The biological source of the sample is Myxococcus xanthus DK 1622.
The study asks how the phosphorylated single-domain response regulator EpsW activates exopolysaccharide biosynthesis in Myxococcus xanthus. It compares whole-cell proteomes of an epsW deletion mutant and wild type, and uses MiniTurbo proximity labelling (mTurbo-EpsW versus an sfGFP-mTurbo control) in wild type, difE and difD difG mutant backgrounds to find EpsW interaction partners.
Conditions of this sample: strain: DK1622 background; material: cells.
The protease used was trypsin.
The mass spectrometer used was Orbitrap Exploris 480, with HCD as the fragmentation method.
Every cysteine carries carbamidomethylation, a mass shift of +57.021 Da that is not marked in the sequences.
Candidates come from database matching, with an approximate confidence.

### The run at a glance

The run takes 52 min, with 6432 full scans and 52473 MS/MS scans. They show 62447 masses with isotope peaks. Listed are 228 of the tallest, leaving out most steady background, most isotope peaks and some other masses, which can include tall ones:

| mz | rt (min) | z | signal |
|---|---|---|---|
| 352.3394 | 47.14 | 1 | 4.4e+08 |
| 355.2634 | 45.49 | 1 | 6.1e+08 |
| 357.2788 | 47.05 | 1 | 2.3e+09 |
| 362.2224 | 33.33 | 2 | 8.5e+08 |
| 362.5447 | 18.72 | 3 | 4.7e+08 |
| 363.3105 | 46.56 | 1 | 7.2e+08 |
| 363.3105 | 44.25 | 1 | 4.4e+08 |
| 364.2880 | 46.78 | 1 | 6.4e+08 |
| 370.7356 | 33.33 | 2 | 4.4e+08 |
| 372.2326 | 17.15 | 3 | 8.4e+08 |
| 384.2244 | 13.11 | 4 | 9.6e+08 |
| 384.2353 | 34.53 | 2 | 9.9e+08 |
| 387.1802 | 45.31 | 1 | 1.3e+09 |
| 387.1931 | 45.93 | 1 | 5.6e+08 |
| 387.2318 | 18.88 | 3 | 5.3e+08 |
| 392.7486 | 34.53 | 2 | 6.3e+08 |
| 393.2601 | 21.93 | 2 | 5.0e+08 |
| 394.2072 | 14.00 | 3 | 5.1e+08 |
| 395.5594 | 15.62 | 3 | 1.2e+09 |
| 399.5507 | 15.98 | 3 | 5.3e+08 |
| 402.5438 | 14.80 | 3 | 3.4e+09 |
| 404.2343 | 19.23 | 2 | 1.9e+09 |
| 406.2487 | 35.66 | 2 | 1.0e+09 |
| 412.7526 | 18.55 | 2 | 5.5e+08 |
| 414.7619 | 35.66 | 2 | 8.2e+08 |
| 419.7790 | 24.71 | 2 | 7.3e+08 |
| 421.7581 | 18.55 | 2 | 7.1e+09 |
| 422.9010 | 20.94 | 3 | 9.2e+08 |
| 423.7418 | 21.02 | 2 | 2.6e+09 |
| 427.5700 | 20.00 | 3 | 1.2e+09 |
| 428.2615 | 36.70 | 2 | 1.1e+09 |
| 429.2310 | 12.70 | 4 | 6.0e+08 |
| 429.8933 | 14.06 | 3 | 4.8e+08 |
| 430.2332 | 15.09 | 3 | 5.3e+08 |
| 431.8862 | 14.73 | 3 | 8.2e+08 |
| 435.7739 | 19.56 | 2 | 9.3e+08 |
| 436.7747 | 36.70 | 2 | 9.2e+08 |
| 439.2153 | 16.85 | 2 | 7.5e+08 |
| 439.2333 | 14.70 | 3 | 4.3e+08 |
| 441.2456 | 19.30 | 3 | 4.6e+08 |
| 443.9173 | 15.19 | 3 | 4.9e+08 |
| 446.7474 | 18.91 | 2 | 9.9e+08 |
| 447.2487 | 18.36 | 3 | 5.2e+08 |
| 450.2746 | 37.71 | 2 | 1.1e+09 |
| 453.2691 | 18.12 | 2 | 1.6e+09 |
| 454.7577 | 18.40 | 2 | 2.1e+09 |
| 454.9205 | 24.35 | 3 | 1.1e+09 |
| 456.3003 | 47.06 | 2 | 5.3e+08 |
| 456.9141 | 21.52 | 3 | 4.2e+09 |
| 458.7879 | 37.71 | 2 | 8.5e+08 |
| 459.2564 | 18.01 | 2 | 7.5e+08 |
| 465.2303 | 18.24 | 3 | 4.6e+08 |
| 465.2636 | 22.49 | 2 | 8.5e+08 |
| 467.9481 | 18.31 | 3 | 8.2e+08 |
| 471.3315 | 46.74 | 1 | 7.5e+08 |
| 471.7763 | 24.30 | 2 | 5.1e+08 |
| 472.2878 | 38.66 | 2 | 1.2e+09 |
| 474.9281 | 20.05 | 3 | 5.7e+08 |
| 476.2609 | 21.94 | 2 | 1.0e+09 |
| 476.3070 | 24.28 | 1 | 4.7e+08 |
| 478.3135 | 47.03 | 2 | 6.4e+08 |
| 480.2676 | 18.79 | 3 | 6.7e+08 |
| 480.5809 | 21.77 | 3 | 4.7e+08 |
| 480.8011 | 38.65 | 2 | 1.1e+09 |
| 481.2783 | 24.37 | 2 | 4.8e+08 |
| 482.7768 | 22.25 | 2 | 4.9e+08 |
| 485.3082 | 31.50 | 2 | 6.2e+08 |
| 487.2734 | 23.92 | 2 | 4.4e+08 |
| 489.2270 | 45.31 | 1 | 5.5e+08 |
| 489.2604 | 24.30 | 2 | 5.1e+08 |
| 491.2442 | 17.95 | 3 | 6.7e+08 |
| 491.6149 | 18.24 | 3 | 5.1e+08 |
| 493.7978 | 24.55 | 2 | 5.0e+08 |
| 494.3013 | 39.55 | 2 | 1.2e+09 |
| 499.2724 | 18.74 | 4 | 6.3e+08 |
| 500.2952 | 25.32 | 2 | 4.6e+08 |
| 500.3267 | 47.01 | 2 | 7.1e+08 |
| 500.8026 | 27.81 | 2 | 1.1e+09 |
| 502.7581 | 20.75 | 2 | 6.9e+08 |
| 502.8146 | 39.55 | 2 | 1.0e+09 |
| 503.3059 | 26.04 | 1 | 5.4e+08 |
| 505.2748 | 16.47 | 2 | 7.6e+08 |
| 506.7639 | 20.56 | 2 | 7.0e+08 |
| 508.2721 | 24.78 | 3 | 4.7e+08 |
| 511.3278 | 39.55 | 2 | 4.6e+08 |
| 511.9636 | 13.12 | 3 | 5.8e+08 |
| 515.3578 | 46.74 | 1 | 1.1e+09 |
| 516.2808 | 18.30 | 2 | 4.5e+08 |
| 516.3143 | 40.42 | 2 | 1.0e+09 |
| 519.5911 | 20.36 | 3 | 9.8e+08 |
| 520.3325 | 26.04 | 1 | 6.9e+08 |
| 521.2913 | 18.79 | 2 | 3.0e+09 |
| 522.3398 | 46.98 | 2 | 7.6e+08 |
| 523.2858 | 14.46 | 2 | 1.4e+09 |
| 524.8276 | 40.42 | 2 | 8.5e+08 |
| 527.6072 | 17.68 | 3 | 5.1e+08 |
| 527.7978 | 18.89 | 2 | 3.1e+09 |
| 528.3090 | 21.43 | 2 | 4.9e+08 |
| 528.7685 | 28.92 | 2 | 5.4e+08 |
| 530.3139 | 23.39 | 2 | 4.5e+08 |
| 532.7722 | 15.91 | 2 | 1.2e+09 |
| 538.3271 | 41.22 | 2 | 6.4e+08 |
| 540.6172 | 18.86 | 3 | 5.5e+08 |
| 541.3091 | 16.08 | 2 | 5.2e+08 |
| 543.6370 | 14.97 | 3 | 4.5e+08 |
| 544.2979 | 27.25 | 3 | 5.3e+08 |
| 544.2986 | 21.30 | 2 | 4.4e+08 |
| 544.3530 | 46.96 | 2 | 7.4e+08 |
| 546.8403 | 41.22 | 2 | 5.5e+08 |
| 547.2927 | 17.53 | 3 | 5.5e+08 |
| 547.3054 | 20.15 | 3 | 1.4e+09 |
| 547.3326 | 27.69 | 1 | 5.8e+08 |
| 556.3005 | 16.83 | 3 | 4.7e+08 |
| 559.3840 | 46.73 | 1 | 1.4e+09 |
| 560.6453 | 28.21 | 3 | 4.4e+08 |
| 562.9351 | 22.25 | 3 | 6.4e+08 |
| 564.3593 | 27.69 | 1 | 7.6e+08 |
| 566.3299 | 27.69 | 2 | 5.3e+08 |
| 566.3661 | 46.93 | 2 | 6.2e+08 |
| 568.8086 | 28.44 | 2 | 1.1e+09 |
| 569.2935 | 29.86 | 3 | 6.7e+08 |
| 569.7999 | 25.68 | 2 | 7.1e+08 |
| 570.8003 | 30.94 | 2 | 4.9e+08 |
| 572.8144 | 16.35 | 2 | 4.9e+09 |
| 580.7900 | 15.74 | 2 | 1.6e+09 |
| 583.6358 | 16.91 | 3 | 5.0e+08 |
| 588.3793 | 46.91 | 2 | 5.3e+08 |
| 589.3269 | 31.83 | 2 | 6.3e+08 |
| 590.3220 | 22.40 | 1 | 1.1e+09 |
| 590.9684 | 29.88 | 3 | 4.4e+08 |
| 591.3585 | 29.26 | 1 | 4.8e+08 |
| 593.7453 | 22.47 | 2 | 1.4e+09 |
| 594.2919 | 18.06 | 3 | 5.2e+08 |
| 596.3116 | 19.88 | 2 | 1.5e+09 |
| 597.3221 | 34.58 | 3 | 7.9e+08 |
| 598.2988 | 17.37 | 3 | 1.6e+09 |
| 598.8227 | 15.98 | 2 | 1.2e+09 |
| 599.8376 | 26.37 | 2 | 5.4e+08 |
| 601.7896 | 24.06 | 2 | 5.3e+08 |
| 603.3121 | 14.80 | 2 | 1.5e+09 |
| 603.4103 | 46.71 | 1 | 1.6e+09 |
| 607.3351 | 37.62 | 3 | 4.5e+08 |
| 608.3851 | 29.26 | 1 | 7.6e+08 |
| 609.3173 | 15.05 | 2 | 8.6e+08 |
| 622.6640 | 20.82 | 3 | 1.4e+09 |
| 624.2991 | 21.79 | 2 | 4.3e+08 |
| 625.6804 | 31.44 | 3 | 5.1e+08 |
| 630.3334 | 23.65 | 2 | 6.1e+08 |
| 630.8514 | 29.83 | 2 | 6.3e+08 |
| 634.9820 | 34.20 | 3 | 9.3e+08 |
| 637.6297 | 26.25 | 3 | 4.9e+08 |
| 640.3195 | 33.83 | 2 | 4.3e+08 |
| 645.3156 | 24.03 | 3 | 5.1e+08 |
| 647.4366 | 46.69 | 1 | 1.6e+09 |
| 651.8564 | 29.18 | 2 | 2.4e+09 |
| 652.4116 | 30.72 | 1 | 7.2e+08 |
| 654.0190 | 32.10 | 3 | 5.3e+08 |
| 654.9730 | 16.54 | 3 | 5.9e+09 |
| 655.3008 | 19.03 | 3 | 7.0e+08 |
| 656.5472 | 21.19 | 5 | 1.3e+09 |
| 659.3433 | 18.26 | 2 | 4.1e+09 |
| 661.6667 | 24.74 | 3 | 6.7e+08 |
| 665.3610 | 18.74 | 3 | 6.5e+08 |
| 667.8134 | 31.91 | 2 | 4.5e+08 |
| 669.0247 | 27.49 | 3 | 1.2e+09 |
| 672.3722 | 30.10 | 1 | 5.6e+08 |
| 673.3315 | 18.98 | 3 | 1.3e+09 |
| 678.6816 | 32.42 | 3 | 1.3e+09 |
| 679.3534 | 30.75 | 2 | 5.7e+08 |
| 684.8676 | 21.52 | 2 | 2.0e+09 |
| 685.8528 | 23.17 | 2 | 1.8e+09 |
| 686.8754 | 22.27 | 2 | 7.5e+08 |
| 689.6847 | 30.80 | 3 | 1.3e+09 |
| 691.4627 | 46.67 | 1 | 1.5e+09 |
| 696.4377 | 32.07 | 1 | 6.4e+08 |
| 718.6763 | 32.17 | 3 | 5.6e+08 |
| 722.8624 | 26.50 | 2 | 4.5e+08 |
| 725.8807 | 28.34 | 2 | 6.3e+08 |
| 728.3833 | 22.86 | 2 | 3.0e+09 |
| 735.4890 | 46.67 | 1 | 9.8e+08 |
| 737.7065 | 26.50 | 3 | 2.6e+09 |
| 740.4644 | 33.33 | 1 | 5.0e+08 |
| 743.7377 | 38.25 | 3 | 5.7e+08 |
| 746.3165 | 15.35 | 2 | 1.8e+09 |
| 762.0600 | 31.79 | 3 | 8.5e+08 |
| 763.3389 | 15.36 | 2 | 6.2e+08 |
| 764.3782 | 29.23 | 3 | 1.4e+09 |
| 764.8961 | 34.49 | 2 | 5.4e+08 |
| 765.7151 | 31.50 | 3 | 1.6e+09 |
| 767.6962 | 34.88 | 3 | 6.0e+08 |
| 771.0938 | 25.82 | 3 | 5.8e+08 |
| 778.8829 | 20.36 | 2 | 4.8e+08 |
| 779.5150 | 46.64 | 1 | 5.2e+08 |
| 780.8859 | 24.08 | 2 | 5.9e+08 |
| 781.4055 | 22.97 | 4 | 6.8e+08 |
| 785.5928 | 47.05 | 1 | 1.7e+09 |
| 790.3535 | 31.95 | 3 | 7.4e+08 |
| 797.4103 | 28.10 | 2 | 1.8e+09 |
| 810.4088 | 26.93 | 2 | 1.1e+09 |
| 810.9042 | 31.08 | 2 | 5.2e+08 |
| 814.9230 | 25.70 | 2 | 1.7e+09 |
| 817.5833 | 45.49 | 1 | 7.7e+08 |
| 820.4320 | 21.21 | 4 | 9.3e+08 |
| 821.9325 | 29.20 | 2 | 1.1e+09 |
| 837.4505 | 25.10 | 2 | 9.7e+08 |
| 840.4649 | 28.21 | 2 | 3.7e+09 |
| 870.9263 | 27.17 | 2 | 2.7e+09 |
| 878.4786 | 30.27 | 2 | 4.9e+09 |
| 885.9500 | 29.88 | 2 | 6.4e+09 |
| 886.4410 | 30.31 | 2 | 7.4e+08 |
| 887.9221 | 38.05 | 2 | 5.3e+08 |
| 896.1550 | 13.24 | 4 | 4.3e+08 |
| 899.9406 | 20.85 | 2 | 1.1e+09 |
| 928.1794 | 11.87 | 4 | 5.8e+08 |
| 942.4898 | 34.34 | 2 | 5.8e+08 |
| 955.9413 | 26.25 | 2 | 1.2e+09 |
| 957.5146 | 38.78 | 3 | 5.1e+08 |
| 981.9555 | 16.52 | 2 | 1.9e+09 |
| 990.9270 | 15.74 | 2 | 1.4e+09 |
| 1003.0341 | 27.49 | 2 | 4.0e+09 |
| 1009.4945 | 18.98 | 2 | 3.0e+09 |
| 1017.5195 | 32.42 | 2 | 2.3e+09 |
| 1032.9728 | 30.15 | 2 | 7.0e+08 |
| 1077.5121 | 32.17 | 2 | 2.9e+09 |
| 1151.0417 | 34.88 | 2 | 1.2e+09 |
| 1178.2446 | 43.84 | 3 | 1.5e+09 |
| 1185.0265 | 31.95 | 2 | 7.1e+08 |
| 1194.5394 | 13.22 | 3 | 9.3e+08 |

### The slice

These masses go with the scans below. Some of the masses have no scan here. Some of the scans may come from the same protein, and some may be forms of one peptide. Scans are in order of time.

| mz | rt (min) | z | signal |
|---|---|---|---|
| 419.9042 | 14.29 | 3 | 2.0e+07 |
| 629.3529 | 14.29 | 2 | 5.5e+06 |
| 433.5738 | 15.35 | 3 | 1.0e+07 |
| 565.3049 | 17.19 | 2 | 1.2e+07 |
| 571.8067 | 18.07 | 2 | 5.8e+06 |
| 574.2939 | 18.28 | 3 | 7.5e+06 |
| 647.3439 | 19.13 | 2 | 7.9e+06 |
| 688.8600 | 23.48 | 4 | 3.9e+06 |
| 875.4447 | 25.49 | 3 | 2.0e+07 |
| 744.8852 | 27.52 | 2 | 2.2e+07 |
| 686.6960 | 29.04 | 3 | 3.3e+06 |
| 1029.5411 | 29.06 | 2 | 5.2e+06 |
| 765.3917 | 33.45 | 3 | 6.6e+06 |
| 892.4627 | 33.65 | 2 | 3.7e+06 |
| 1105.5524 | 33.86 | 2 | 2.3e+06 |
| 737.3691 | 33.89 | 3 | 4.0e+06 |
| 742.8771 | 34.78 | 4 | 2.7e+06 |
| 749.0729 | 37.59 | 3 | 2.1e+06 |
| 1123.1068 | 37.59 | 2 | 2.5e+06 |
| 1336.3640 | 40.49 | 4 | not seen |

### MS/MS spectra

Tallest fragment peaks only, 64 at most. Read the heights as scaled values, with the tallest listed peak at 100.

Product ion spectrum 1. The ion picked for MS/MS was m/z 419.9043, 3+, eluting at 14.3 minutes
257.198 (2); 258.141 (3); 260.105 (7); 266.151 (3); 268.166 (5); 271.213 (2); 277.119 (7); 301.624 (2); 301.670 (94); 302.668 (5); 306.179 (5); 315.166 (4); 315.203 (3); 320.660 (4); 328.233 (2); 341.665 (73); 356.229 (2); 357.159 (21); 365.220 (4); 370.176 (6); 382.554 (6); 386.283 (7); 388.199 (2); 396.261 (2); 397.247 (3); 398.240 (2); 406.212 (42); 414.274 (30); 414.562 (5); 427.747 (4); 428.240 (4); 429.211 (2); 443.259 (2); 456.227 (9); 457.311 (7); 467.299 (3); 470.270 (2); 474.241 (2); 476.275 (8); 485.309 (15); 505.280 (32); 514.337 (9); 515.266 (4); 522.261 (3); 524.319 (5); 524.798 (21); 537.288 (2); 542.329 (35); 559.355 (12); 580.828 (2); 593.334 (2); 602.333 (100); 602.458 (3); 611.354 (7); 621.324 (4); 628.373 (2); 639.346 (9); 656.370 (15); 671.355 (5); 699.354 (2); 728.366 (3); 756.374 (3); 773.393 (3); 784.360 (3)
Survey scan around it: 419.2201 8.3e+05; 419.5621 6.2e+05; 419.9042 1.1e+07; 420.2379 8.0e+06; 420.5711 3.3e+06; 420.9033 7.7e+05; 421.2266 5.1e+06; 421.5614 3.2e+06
Ions assigned:
  406.212 y3 +CVK
  505.280 y4 +V
  602.333 y5 +P
  301.670 y5 2+
  773.393 y7 +GN
  315.203 b3 +KVS
  414.274 b4 +V
  485.309 b5 +A
  542.329 b6 +G
  656.370 b7 +N
  388.199 y3-H2O
  699.354 y6-NH3
  756.374 y7-NH3
  396.261 b4-H2O
  397.247 b4-NH3
  467.299 b5-H2O
  524.319 b6-H2O
  639.346 b7-NH3
  457.311 a5
  514.337 a6
  260.105 int. VC
  315.166 int. SVAG
  357.159 int. PVC
  456.227 int. PVCV
Suggested sequence: KVSVAGNPVCVK
Certainty: 0.99
Protein: Uncharacterized protein (MXAN_7133, Q1CWH7)

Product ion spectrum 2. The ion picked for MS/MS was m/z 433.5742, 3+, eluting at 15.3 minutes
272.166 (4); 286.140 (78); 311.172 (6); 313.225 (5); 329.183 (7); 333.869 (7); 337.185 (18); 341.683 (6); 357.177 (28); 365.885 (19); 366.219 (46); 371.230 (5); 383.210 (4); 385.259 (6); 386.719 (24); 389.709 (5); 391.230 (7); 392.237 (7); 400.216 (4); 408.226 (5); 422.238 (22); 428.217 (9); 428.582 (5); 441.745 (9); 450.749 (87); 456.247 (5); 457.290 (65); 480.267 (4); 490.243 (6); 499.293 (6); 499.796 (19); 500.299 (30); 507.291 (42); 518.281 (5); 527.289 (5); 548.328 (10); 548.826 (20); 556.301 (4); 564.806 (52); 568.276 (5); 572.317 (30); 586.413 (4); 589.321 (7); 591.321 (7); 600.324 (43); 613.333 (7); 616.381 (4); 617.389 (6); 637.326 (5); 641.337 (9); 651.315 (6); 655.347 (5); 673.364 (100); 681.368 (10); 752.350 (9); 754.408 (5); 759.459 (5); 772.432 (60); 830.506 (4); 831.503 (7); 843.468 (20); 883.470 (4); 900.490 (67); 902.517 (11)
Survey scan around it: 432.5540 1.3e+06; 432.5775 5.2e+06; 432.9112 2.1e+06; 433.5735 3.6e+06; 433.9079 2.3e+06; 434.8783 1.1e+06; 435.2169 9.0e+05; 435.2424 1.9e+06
Ions assigned:
  457.290 y4
  572.317 y5 +D
  673.364 y6 +T
  337.185 y6 2+
  772.432 y7 +V
  386.719 y7 2+
  843.468 y8 +A
  422.238 y8 2+
  900.490 y9 +G
  450.749 y9 2+
  507.291 y10 2+ +L
  564.806 y11 2+ +D
  600.324 y12 2+ +A
  286.140 b3 +VAD
  456.247 b5 +LG
  527.289 b6 +A
  655.347 y6-H2O
  883.470 y9-NH3
  441.745 y9-H2O 2+
  591.321 y12-H2O 2+
  329.183 int. GAVT
  357.177 int. ADLG
Suggested sequence: VADLGAVTDGPKR
Certainty: 0.99
Protein: Oligopeptide transporter, OPT family (MXAN_3356, Q1D720)

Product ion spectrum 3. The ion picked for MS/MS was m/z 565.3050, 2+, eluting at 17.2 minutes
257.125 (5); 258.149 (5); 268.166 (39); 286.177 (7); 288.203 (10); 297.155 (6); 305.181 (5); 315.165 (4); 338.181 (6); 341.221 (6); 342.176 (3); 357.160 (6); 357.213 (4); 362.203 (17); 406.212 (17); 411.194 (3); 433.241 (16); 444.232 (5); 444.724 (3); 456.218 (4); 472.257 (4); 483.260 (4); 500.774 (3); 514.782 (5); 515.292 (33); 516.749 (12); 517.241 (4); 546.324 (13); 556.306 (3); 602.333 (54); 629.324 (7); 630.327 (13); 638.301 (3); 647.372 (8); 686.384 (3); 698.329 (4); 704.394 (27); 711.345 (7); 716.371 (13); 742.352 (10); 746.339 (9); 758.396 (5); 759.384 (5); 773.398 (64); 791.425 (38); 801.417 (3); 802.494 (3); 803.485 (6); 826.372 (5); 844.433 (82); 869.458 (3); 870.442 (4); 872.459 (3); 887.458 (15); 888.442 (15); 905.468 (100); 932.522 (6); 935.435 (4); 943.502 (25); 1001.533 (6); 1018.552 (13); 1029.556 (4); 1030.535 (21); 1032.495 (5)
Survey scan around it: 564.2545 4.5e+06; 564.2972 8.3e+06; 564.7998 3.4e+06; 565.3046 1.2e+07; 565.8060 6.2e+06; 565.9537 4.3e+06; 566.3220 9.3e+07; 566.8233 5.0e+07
Against scan 1, the neutral mass is about 128.10 Da lighter. The peaks in common include scan 1's y3, y5 and y7. Shifted by that mass: scan 1's b4 to 286.177 (b3 here), b5 to 357.213 (b4 here).
Ions assigned:
  406.212 y3 +CVK
  602.333 y5 +PV
  716.371 y6 +N
  773.398 y7 +G
  844.433 y8 +A
  943.502 y9 +V
  472.257 y9 2+
  1030.535 y10 +S
  286.177 b3 +VSV
  357.213 b4 +A
  268.166 b3-H2O
  315.165 int. SVAG
  342.176 int. VAGN
  357.160 int. PVC
Suggested sequence: VSVAGNPVCVK
Certainty: 0.99
Protein: Uncharacterized protein (MXAN_7133, Q1CWH7)

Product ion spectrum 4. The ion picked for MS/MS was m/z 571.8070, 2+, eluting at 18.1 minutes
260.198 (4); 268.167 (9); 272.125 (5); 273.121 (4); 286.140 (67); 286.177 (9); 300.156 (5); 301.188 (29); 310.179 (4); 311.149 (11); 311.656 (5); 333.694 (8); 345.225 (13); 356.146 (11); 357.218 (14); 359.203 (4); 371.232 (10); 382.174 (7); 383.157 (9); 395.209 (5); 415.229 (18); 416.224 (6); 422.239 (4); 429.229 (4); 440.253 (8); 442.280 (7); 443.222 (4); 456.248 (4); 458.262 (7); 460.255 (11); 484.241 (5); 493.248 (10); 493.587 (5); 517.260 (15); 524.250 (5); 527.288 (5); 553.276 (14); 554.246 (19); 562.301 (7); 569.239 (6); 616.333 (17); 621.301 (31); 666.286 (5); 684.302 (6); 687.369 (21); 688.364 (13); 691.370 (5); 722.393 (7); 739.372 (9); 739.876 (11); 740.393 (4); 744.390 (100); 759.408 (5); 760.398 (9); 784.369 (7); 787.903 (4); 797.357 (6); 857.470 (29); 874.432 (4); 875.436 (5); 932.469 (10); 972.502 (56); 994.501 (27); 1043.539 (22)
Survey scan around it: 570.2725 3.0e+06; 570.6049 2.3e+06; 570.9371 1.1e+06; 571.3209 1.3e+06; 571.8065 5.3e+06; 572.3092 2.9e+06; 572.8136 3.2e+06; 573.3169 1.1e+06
Relative to scan 2, the neutral mass is about 156.10 Da lighter. Recurring here: scan 2's b3, b5 and b6. Moved by the same mass: scan 2's y4 to 301.188 (y3 here), y6 to 517.260 (y5 here), y7 to 616.333 (y6 here), y8 to 687.369 (y7 here), y9 to 744.390 (y8 here).
Ions assigned:
  301.188 y3 +GPK
  517.260 y5 +TD
  616.333 y6 +V
  687.369 y7 +A
  744.390 y8 +G
  857.470 y9 +L
  972.502 y10 +D
  1043.539 y11 +A
  286.140 b3 +VAD
  456.248 b5 +LG
  527.288 b6 +A
  300.156 y6-NH3 2+
Suggested sequence: VADLGAVTDGPK
Certainty: 0.99
Protein: Oligopeptide transporter, OPT family (MXAN_3356, Q1D720)

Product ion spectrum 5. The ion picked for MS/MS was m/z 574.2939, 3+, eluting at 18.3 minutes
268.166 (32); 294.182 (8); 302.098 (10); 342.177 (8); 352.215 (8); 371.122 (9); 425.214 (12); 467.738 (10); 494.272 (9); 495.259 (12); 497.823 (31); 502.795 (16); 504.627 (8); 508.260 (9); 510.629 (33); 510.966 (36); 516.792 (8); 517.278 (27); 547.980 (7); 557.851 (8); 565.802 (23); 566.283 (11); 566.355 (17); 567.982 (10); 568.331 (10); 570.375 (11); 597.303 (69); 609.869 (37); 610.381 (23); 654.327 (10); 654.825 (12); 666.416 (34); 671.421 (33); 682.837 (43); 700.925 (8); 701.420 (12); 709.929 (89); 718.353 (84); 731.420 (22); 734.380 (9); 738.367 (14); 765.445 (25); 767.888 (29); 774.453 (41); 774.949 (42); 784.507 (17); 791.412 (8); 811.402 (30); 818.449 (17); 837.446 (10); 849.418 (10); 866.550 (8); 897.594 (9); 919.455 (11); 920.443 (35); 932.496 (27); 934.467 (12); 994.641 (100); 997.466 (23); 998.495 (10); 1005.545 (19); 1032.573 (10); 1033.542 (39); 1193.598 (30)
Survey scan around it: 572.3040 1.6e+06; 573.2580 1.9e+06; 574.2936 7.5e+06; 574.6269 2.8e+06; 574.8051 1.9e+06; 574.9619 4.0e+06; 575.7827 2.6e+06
Relative to scan 3, the neutral mass is about 591.26 Da heavier. Shifted by that mass, divided by the ion's charge: scan 3's y3 to 997.466 (y8 here), y5 to 1193.598 (y10 here), y9 2+ to 767.888 (y14 2+ here).
Ions assigned:
  294.182 y2 +FK
  495.259 y4 +SN
  738.367 y6 +KD
  837.446 y7 +V
  997.466 y8 +C
  1193.598 y10 +PV
  597.303 y10 2+
  654.327 y11 2+ +N
  682.837 y12 2+ +G
  718.353 y13 2+ +A
  767.888 y14 2+ +V
  811.402 y15 2+ +S
  268.166 b3-H2O
  342.177 int. VAGN
  654.825 y11 2+ iso1
Suggested sequence: VSVAGNPVCVKDSNFK
Certainty: 0.99
Protein: Uncharacterized protein (MXAN_7133, Q1CWH7)

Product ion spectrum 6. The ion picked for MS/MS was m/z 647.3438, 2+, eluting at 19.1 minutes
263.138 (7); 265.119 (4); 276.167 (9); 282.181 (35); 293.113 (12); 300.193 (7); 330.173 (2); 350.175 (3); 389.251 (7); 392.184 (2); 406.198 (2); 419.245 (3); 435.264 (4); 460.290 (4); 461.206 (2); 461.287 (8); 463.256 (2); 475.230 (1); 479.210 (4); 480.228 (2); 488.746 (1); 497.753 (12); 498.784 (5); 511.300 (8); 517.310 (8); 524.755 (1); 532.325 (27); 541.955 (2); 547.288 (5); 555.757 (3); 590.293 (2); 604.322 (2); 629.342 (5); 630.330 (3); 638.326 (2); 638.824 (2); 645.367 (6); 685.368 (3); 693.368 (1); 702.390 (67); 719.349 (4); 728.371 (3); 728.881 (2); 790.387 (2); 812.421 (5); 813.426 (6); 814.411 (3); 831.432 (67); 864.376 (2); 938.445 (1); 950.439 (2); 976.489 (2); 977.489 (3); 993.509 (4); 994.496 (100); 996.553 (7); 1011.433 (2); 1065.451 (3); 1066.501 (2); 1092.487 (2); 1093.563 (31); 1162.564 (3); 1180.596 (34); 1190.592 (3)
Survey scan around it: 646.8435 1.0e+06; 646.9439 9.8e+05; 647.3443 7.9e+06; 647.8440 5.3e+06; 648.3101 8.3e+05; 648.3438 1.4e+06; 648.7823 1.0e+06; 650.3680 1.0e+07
Ions assigned:
  276.167 y2 +TR
  389.251 y3 +L
  517.310 y4 +Q
  645.367 y5 +Q
  702.390 y6 +G
  831.432 y7 +E
  994.496 y8 +Y
  497.753 y8 2+
  1093.563 y9 +V
  547.288 y9 2+
  1180.596 y10 +S
  300.193 b3 +ISV
  463.256 b4 +Y
  685.368 y6-NH3
  813.426 y7-H2O
  814.411 y7-NH3
  976.489 y8-H2O
  488.746 y8-H2O 2+
  282.181 b3-H2O
  435.264 a4
  263.138 int. VY
  265.119 int. YE-CO
  293.113 int. YE
  392.184 int. VYE
Suggested sequence: ISVYEGQQLTR
Certainty: 0.99
Protein: Oligopeptide transporter, OPT family (MXAN_3356, Q1D720)

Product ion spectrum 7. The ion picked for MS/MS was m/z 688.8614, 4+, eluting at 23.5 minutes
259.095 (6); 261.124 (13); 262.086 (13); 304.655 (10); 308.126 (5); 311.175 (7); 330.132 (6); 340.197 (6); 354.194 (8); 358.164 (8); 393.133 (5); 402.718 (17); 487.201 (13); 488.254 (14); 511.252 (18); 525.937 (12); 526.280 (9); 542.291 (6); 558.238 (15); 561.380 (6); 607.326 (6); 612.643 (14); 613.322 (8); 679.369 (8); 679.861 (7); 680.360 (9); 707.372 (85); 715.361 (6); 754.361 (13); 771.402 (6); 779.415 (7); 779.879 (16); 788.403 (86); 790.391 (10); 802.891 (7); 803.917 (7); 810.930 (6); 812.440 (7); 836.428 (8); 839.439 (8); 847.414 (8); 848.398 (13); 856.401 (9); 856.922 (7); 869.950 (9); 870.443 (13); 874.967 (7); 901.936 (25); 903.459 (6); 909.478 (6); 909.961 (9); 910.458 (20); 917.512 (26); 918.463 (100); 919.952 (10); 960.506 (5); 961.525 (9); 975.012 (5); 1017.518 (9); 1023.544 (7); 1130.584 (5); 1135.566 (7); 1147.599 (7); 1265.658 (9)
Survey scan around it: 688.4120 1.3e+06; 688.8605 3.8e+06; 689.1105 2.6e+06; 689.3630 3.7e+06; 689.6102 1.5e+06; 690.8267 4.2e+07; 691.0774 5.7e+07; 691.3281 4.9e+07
Ions assigned:
  561.380 y5
  1265.658 y12
  788.403 y15 2+ +PNV
  525.937 y15 3+
  869.950 y16 2+ +Y
  918.463 y17 2+ +P
  612.643 y17 3+
  975.012 y18 2+ +I
  1023.544 y19 2+ +P
  511.252 b6
  707.372 b8 +PV
  917.512 b10 +PI
  779.879 y15-NH3 2+
  909.961 y17-NH3 2+
  261.124 int. PY
  910.458 y17-NH3 2+ iso1
Suggested sequence: TPSPAGPVPIPYPNVAQSSDTDKGTKK
Certainty: 0.90
Protein: Uncharacterized protein (MXAN_7133, Q1CWH7)

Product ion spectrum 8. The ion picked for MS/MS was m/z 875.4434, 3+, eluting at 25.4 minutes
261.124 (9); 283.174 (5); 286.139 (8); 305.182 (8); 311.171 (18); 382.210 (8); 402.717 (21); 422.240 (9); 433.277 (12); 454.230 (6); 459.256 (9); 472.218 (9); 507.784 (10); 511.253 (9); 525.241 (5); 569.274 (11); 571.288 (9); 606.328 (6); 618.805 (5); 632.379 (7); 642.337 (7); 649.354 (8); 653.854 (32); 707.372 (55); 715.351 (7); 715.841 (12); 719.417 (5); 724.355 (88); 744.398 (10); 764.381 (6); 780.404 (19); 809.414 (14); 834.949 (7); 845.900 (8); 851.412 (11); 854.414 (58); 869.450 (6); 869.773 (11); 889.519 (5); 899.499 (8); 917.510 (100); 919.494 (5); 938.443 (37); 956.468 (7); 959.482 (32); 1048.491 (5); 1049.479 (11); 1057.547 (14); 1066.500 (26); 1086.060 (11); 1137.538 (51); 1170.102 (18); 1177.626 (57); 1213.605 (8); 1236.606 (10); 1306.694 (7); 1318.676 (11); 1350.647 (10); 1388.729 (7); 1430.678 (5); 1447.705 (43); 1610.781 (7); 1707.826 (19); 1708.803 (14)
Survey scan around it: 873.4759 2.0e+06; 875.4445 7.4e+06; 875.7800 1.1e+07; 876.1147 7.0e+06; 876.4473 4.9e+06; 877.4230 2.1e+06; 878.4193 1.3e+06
Relative to scan 7, this peptide measures about 128.11 Da lighter. Shared peaks include scan 7's b6, b8 and b10. Shifted by that mass, divided by the ion's charge: that scan's y5 to 433.277 (y4 here), y12 to 1137.538 (y11 here), y15 2+ to 724.355 (y14 2+ here), y17 2+ to 854.414 (y16 2+ here), y19 2+ to 959.482 (y18 2+ here).
Ions assigned:
  305.182 y3 +GTK
  433.277 y4 +K
  649.354 y6 +TD
  764.381 y7 +D
  851.412 y8 +S
  938.443 y9 +S
  1066.500 y10 +Q
  1137.538 y11 +A
  569.274 y11 2+
  1236.606 y12 +V
  618.805 y12 2+
  1350.647 y13 +N
  1447.705 y14 +P
  724.355 y14 2+
  1610.781 y15 +Y
  1707.826 y16 +P
  854.414 y16 2+
  959.482 y18 2+ +PI
  1057.547 y20 2+ +PV
  1086.060 y21 2+ +G
  1170.102 y23 2+ +PA
  780.404 y23 3+
  1213.605 y24 2+ +S
  809.414 y24 3+
  286.139 b3 +TPS
  454.230 b5 +PA
  511.253 b6 +G
  707.372 b8 +PV
  917.510 b10 +PI
  1177.626 b12 +PY
  1388.729 b14 +PN
  1048.491 y10-H2O
  1049.479 y10-NH3
  525.241 y10-NH3 2+
  1430.678 y14-NH3
  715.351 y14-H2O 2+
  715.841 y14-NH3 2+
  845.900 y16-NH3 2+
  899.499 b10-H2O
  889.519 a10
  869.450 prec-H2O 3+
  869.773 prec-NH3 3+
  261.124 int. PY
  311.171 int. PNV
  382.210 int. PNVA
  422.240 int. PAGPV
  472.218 int. PYPN
  571.288 int. PYPNV
Suggested sequence: TPSPAGPVPIPYPNVAQSSDTDKGTK
Certainty: 0.98
Protein: Uncharacterized protein (MXAN_7133, Q1CWH7)

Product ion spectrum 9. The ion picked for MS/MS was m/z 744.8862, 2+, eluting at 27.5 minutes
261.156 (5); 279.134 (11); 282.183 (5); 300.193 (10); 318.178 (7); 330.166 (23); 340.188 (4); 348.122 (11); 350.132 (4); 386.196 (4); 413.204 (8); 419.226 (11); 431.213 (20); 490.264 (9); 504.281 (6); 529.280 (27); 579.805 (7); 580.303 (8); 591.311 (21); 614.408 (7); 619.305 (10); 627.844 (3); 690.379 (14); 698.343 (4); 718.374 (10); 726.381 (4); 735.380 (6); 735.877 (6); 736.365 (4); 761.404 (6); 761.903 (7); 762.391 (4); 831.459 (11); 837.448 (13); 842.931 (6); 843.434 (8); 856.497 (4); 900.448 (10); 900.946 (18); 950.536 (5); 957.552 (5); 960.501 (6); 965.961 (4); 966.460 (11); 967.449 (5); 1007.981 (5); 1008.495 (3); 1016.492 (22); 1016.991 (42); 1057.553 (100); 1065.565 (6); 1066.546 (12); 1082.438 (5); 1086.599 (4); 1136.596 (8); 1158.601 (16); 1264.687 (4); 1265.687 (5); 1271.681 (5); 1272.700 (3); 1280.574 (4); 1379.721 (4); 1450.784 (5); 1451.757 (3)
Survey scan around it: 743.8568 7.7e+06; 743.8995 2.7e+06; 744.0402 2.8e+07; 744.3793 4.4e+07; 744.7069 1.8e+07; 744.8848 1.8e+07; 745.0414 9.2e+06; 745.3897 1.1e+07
Ions assigned: -
Suggested sequence: unknown
Some peaks fit a peptide that may have been co-isolated: VVTMDYAADKADIFVTATGNK (3+), giving y2 261.156, b3 300.193, y3 318.178, y4 419.226, y5 490.264, y6 591.311, y7 690.379, y8 837.448, y9 950.536, y10 1065.565, y11 1136.596, y12 1264.687, b12 1280.574, y13 1379.721

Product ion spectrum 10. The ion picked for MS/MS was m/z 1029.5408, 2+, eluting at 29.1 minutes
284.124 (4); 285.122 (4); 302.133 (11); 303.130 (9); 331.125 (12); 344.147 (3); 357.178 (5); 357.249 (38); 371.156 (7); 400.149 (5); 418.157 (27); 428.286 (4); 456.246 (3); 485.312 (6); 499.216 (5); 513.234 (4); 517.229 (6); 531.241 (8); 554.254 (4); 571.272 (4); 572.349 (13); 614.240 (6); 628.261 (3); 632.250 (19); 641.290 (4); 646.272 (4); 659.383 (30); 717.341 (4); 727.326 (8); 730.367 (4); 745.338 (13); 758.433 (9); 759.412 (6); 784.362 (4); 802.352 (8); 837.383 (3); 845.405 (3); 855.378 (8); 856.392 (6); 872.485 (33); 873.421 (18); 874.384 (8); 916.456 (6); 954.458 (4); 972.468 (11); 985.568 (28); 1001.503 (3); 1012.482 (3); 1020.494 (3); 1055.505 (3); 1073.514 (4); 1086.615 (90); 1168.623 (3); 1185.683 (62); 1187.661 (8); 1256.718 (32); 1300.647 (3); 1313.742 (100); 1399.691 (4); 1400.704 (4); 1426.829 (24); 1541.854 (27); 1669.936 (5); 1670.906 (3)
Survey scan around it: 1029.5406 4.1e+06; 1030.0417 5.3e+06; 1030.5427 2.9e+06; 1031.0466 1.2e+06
Ions assigned:
  357.249 y3 +PIK
  428.286 y4 +A
  485.312 y5 +G
  572.349 y6 +S
  659.383 y7 +S
  758.433 y8 +V
  872.485 y9 +N
  985.568 y10 +L
  1086.615 y11 +T
  1185.683 y12 +V
  1256.718 y13 +A
  1313.742 y14 +G
  1426.829 y15 +L
  1541.854 y16 +D
  1669.936 y17 +Q
  302.133 b3 +DVS
  517.229 b5 +SQ
  632.250 b6 +D
  745.338 b7 +L
  802.352 b8 +G
  972.468 b10 +AV
  1073.514 b11 +T
  1300.647 b13 +LN
  1399.691 b14 +V
  284.124 b3-H2O
  371.156 b4-H2O
  499.216 b5-H2O
  614.240 b6-H2O
  727.326 b7-H2O
  784.362 b8-H2O
  855.378 b9-H2O
  954.458 b10-H2O
  1055.505 b11-H2O
  717.341 a7
  303.130 int. SSQ
  331.125 int. SQD
  357.178 int. QDL
  418.157 int. SSQD
  1400.704 b14 iso1
Suggested sequence: DVSSQDLGAVTLNVSSGAPIK
Certainty: 0.99
Protein: Oligopeptide transporter, OPT family (MXAN_3356, Q1D720)

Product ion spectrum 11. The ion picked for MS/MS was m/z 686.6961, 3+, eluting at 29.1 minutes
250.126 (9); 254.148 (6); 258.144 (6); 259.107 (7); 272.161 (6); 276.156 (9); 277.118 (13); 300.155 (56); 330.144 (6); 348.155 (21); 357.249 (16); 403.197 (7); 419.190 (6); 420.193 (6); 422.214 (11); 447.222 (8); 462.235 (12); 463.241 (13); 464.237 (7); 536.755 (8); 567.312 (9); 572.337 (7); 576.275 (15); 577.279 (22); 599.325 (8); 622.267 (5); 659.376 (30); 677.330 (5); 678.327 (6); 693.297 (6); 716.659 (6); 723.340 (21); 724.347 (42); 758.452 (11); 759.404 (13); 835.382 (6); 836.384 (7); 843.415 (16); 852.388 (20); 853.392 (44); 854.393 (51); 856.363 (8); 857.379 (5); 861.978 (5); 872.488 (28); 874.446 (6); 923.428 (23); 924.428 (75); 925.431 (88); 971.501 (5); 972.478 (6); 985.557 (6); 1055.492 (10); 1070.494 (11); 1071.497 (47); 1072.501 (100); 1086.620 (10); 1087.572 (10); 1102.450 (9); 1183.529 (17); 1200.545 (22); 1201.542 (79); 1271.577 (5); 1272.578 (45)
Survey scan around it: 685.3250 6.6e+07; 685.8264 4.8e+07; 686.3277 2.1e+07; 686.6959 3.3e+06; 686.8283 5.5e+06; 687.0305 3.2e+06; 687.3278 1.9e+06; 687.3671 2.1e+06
Same neutral mass as scan 10, in a different charge state and at about the same time. Shared peaks include that scan's b10, y3, y6, y7, y9, y10 and y11.
Ions assigned:
  357.249 y3 +PIK
  572.337 y6 +SGA
  659.376 y7 +S
  758.452 y8 +V
  872.488 y9 +N
  985.557 y10 +L
  1086.620 y11 +T
  972.478 b10
  856.363 b9-NH3
  1055.492 b11-H2O
Suggested sequence: DVSSQDLGAVTLNVSSGAPIK
Certainty: 0.90
Protein: Oligopeptide transporter, OPT family (MXAN_3356, Q1D720)
Another precursor seems to contribute: VAEFAEFNWEK (2+), giving y2 276.156, b3 300.155, y3 462.235, y6 852.388, y7 923.428, y8 1070.494

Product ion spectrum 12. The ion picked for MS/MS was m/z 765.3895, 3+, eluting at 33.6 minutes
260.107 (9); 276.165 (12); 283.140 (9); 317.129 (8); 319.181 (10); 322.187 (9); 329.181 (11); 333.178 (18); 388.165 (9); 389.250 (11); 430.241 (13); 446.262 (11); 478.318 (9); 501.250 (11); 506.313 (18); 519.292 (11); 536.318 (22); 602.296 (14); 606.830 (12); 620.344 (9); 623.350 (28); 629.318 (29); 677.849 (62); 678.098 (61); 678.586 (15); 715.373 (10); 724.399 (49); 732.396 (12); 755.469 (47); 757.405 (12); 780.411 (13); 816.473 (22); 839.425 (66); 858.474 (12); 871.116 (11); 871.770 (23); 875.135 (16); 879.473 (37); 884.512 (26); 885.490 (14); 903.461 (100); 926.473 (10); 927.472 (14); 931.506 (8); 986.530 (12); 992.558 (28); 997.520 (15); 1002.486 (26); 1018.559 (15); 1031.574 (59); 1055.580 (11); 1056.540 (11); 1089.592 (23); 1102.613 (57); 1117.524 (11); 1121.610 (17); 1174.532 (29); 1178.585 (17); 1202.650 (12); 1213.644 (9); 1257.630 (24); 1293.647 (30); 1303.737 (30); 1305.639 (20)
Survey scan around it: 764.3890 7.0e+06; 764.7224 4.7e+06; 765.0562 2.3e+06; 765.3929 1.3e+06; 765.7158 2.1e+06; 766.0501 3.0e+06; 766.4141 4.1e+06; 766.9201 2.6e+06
Ions assigned: -
Suggested sequence: unknown
Some peaks fit a peptide that may have been co-isolated: AILAHPEFIEGDYDTSFLTR (3+), giving y2 276.165, y3 389.250, y4 536.318, y5 623.350, y6 724.399, y7 839.425, b8 879.473, b9 992.558, y8 1002.486, y10 1174.532, b12 1293.647

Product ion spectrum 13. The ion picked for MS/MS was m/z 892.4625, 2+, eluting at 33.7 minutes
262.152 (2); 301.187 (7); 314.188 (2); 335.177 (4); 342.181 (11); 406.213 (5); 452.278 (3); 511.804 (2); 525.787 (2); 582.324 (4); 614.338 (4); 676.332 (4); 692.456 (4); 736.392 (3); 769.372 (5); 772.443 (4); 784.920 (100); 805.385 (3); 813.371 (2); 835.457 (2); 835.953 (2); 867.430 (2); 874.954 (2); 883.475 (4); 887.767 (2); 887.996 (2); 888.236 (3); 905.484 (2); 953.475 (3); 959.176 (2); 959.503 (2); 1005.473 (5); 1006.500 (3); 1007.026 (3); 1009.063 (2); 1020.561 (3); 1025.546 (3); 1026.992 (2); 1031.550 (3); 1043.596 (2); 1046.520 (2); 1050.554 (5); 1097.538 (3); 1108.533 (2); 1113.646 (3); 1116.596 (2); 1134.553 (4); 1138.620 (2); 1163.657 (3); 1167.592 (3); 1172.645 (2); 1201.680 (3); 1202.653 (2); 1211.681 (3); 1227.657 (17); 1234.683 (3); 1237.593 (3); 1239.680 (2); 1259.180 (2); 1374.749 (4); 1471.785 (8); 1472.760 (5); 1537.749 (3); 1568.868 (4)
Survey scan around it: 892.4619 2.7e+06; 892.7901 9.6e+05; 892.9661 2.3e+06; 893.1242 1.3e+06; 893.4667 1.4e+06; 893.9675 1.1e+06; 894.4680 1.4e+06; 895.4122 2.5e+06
Ions assigned:
  335.177 y3 +MGK
  406.213 y4 +A
  772.443 y8
  1031.550 y10 +MQ
  1227.657 y12 +PV
  614.338 y12 2+
  1374.749 y13 +F
  1471.785 y14 +P
  736.392 y14 2+
  1568.868 y15 +P
  784.920 y15 2+
  835.457 y16 2+ +T
  883.475 prec-H2O 2+
  342.181 int. PPF
  835.953 y16 2+ iso1
Suggested sequence: NTPPFPVMQGPVIAMGK
Certainty: 0.99
Protein: Uncharacterized protein (MXAN_7133, Q1CWH7)

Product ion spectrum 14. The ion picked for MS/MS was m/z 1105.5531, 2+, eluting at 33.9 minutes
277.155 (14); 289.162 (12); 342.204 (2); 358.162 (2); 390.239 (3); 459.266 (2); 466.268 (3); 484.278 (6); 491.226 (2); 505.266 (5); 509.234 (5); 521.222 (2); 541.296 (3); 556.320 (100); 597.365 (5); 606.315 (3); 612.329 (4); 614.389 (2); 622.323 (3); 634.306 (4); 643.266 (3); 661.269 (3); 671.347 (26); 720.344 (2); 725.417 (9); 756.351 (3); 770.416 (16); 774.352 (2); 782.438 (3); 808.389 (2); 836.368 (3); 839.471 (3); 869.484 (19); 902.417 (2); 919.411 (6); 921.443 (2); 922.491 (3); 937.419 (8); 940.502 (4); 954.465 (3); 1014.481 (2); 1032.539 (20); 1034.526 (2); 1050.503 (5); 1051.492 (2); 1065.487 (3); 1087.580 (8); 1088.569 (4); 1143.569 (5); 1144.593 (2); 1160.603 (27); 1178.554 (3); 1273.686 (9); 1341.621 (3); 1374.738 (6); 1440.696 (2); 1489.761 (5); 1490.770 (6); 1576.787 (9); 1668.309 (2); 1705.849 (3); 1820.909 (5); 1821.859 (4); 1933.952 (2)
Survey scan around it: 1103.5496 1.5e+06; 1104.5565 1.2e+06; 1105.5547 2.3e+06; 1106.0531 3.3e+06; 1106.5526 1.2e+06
Ions assigned:
  289.162 y3 +GGR
  459.266 y5 +GI
  556.320 y6 +P
  671.347 y7 +D
  770.416 y8 +V
  869.484 y9 +V
  1032.539 y10 +Y
  1160.603 y11 +Q
  1273.686 y12 +I
  1374.738 y13 +T
  1489.761 y14 +D
  1576.787 y15 +S
  1705.849 y16 +E
  1933.952 y18 +LD
  277.155 b2 +YL
  390.239 b3 +L
  505.266 b4 +D
  634.306 b5 +E
  836.368 b7 +SD
  937.419 b8 +T
  1050.503 b9 +I
  1178.554 b10 +Q
  1341.621 b11 +Y
  1440.696 b12 +V
  1143.569 y11-NH3
  902.417 y17-NH3 2+
  919.411 b8-H2O
  606.315 a5
  342.204 int. LLD
  358.162 int. LDE
  1490.770 y14 iso1
Suggested sequence: YLLDESDTIQYVVDPGIGGR
Certainty: 0.99
Protein: Oligopeptide transporter, OPT family (MXAN_3356, Q1D720)

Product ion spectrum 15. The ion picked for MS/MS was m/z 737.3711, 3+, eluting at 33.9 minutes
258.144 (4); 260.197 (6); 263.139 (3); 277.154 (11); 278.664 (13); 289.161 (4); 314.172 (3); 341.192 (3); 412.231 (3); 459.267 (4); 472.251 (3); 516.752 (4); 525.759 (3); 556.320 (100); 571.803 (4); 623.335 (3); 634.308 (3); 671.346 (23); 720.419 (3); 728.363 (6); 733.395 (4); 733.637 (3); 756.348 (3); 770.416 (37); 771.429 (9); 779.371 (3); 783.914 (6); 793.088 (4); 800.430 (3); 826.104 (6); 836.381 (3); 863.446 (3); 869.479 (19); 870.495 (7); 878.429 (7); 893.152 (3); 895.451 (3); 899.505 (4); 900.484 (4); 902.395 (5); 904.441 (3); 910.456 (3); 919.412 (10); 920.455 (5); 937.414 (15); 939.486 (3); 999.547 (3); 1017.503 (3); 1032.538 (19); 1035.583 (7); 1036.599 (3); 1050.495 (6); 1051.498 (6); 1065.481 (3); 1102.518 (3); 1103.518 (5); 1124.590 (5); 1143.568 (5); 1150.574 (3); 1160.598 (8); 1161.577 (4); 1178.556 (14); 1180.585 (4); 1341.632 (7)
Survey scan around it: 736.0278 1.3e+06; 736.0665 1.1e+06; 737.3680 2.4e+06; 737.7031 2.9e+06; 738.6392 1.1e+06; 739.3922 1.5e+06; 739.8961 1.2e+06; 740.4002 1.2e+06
The same neutral mass as scan 14, at another charge and at about the same time. Shared peaks include scan 14's y3, y5, y6, y7, y8, y9, y10 and y11.
Ions assigned:
  289.161 y3 +GGR
  459.267 y5 +GI
  556.320 y6 +P
  278.664 y6 2+
  671.346 y7 +D
  770.416 y8 +V
  869.479 y9 +V
  1032.538 y10 +Y
  1160.598 y11 +Q
  277.154 b2 +YL
  634.308 b5 +LDE
  937.414 b8 +SDT
  1050.495 b9 +I
  1178.556 b10 +Q
  1341.632 b11 +Y
  1143.568 y11-NH3
  571.803 y11-H2O 2+
  919.412 b8-H2O
  263.139 int. YV
  314.172 int. VVD
  1051.498 b9 iso1
Suggested sequence: YLLDESDTIQYVVDPGIGGR
Certainty: 0.99
Protein: Oligopeptide transporter, OPT family (MXAN_3356, Q1D720)

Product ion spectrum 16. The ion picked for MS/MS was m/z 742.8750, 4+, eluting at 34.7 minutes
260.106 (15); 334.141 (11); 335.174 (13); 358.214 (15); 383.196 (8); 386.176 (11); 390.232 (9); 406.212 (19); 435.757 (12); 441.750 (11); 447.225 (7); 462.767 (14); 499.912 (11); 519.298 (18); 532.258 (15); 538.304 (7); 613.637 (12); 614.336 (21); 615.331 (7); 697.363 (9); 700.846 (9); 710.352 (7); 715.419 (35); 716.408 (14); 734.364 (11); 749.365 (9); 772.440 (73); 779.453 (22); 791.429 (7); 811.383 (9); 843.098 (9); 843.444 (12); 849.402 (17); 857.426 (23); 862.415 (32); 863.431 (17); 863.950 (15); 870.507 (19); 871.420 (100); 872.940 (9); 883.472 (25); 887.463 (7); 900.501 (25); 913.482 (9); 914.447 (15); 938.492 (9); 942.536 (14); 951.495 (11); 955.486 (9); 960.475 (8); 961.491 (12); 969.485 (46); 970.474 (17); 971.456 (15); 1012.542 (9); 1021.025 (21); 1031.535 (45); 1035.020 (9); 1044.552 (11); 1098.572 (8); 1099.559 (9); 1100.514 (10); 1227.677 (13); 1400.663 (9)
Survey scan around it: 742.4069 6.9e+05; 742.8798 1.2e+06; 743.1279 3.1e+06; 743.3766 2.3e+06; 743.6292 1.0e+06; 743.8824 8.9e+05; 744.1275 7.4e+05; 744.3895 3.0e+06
Compared with scan 13, the neutral mass is about 1184.56 Da heavier. Recurring here: that scan's y3, y4, y8, y10 and y12 2+.
Ions assigned:
  335.174 y3 +MGK
  406.212 y4 +A
  519.298 y5 +I
  715.419 y7 +PV
  358.214 y7 2+
  772.440 y8 +G
  900.501 y9 +Q
  1031.535 y10 +M
  614.336 y12 2+ +PV
  334.141 b3 +AFD
  447.225 b4 +L
  1400.663 b12
  749.365 b13 2+ +P
  499.912 b13 3+
  532.258 b14 3+ +P
  871.420 b15 2+ +F
  613.637 b16 3+ +P
  969.485 b17 2+ +V
  883.472 y9-NH3
  862.415 b15-H2O 2+
  960.475 b17-H2O 2+
  260.106 int. MQ
  538.304 int. PPFPV
Suggested sequence: AFDLMLHNDKNTPPFPVMQGPVIAMGK
Certainty: 0.99
Protein: Uncharacterized protein (MXAN_7133, Q1CWH7)

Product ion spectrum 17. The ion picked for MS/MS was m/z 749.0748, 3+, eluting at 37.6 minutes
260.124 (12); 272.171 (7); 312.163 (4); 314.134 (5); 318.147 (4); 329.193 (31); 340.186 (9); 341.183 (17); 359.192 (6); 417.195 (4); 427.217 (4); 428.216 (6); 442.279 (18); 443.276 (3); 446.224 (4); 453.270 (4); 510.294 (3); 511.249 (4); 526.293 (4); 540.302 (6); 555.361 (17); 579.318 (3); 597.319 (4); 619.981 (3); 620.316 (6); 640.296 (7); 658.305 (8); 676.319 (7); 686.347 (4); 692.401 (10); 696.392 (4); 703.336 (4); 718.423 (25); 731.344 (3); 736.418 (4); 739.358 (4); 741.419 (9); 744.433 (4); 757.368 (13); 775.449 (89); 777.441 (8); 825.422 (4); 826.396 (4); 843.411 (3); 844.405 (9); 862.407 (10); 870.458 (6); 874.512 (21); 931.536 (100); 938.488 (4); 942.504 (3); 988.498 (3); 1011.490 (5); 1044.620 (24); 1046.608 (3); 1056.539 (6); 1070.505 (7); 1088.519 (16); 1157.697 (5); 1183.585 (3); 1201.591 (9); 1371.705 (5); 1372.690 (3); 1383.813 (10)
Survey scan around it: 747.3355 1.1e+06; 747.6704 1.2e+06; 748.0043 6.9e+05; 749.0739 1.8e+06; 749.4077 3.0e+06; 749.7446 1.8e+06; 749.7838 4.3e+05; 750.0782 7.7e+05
Ions assigned:
  272.171 y2 +PR
  329.193 y3 +G
  442.279 y4 +I
  555.361 y5 +I
  718.423 y6 +Y
  775.449 y7 +G
  874.512 y8 +V
  931.536 y9 +G
  1044.620 y10 +L
  1157.697 y11 +L
  1383.813 y13 +PE
  692.401 y13 2+
  260.124 b3 +SAT
  359.192 b4 +V
  446.224 b5 +S
  676.319 b7 +TE
  862.407 b9 +VS
  1088.519 b11 +PE
  1201.591 b12 +L
  1371.705 b14 +LG
  312.163 y3-NH3
  341.183 b4-H2O
  428.216 b5-H2O
  658.305 b7-H2O
  757.368 b8-H2O
  844.405 b9-H2O
  1070.505 b11-H2O
  1183.585 b12-H2O
  314.134 int. SPE
  340.186 int. PEL
  417.195 int. VSTE
  427.217 int. SPEL
  453.270 int. PELL
  510.294 int. PELLG
Suggested sequence: SATVSTEVSPELLGVGYIIGPR
Certainty: 0.99
Protein: Oligopeptide transporter, OPT family (MXAN_3356, Q1D720)

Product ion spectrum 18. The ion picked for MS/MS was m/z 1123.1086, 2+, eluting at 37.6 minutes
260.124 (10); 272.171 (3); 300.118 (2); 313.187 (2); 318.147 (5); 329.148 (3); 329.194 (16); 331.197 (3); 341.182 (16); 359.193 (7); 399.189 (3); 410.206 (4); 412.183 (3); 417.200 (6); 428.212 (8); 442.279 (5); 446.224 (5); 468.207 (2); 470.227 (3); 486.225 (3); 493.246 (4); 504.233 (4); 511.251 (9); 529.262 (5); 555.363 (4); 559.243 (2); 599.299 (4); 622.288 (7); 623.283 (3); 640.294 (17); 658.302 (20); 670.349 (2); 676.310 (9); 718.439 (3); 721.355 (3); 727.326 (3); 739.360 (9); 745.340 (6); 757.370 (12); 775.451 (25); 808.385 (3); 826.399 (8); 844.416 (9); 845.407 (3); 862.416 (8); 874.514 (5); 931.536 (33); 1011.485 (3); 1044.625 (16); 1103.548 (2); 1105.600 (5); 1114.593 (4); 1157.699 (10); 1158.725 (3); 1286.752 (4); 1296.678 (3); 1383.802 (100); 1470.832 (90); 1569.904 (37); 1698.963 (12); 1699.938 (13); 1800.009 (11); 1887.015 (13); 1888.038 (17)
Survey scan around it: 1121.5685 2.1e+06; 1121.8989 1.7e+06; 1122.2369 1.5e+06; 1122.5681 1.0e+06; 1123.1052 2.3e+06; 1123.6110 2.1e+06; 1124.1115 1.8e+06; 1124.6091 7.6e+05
Same neutral mass as scan 17, at another charge and at about the same time. Recurring here: that scan's y4, y5, y7, y8, y9, y10, y11 and y13.
Ions assigned:
  272.171 y2 +PR
  329.194 y3 +G
  442.279 y4 +I
  555.363 y5 +I
  775.451 y7 +GY
  874.514 y8 +V
  931.536 y9 +G
  1044.625 y10 +L
  1157.699 y11 +L
  1286.752 y12 +E
  1383.802 y13 +P
  1470.832 y14 +S
  1569.904 y15 +V
  1698.963 y16 +E
  1800.009 y17 +T
  1887.015 y18 +S
  260.124 b3 +SAT
  359.193 b4 +V
  446.224 b5 +S
  676.310 b7 +TE
  862.416 b9 +VS
  341.182 b4-H2O
  428.212 b5-H2O
  529.262 b6-H2O
  658.302 b7-H2O
  757.370 b8-H2O
  844.416 b9-H2O
  1296.678 b13-H2O
  331.197 a4
  1114.593 prec-NH3 2+
  417.200 int. VSTE
Suggested sequence: SATVSTEVSPELLGVGYIIGPR
Certainty: 0.99
Protein: Oligopeptide transporter, OPT family (MXAN_3356, Q1D720)

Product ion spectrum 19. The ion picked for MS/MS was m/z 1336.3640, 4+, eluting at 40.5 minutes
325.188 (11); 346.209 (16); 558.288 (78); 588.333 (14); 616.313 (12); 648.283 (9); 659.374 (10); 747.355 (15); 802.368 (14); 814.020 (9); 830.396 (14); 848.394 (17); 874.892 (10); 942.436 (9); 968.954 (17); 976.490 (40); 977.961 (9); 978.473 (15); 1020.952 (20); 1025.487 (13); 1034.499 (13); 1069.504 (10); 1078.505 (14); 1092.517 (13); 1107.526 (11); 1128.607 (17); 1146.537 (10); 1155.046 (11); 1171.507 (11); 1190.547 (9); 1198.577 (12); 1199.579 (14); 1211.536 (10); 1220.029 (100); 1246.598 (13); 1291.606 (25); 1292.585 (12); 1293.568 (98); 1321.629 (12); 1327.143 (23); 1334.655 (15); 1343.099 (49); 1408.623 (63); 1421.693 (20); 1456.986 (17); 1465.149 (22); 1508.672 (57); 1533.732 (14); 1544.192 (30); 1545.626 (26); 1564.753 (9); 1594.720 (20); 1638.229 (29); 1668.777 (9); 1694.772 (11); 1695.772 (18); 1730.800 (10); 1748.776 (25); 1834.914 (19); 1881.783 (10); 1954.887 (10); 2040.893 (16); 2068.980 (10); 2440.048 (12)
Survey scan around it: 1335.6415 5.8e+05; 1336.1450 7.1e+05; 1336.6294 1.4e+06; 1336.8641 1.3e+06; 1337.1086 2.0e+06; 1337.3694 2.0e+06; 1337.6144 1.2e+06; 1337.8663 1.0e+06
Ions assigned: -
Suggested sequence: not identified

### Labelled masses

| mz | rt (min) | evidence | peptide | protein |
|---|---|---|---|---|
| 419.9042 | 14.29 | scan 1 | KVSVAGNPVCVK | Uncharacterized protein (Q1CWH7) |
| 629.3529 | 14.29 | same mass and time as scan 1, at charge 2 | KVSVAGNPVCVK | Uncharacterized protein (Q1CWH7) |
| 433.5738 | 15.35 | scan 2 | VADLGAVTDGPKR | Oligopeptide transporter, OPT family (Q1D720) |
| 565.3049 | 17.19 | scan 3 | VSVAGNPVCVK | Uncharacterized protein (Q1CWH7) |
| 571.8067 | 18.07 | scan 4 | VADLGAVTDGPK | Oligopeptide transporter, OPT family (Q1D720) |
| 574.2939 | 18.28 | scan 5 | VSVAGNPVCVKDSNFK | Uncharacterized protein (Q1CWH7) |
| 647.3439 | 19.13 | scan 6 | ISVYEGQQLTR | Oligopeptide transporter, OPT family (Q1D720) |
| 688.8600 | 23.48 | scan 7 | TPSPAGPVPIPYPNVAQSSDTDKGTKK | Uncharacterized protein (Q1CWH7) |
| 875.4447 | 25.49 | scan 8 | TPSPAGPVPIPYPNVAQSSDTDKGTK | Uncharacterized protein (Q1CWH7) |
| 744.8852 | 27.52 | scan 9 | unknown | - |
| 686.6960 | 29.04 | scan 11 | DVSSQDLGAVTLNVSSGAPIK | Oligopeptide transporter, OPT family (Q1D720) |
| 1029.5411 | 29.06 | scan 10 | DVSSQDLGAVTLNVSSGAPIK | Oligopeptide transporter, OPT family (Q1D720) |
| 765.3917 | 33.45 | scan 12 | unknown | - |
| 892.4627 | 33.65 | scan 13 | NTPPFPVMQGPVIAMGK | Uncharacterized protein (Q1CWH7) |
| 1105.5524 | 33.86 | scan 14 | YLLDESDTIQYVVDPGIGGR | Oligopeptide transporter, OPT family (Q1D720) |
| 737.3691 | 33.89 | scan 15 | YLLDESDTIQYVVDPGIGGR | Oligopeptide transporter, OPT family (Q1D720) |
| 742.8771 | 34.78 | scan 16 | AFDLMLHNDKNTPPFPVMQGPVIAMGK | Uncharacterized protein (Q1CWH7) |
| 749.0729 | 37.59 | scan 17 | SATVSTEVSPELLGVGYIIGPR | Oligopeptide transporter, OPT family (Q1D720) |
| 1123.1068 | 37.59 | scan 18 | SATVSTEVSPELLGVGYIIGPR | Oligopeptide transporter, OPT family (Q1D720) |
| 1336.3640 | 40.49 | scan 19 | unknown | - |

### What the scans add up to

- Scans 1, 3, 5, 7, 8, 13 and 16: 7 peptides of Uncharacterized protein (MXAN_7133, Q1CWH7). These scans cover residues 44-86 and 128-154 of its 168 residues.
- Scans 2, 4, 6, 10, 11, 14, 15, 17 and 18: 6 peptides of Oligopeptide transporter, OPT family (MXAN_3356, Q1D720). These scans cover residues 216-237, 558-591 and 610-640 of its 821 residues.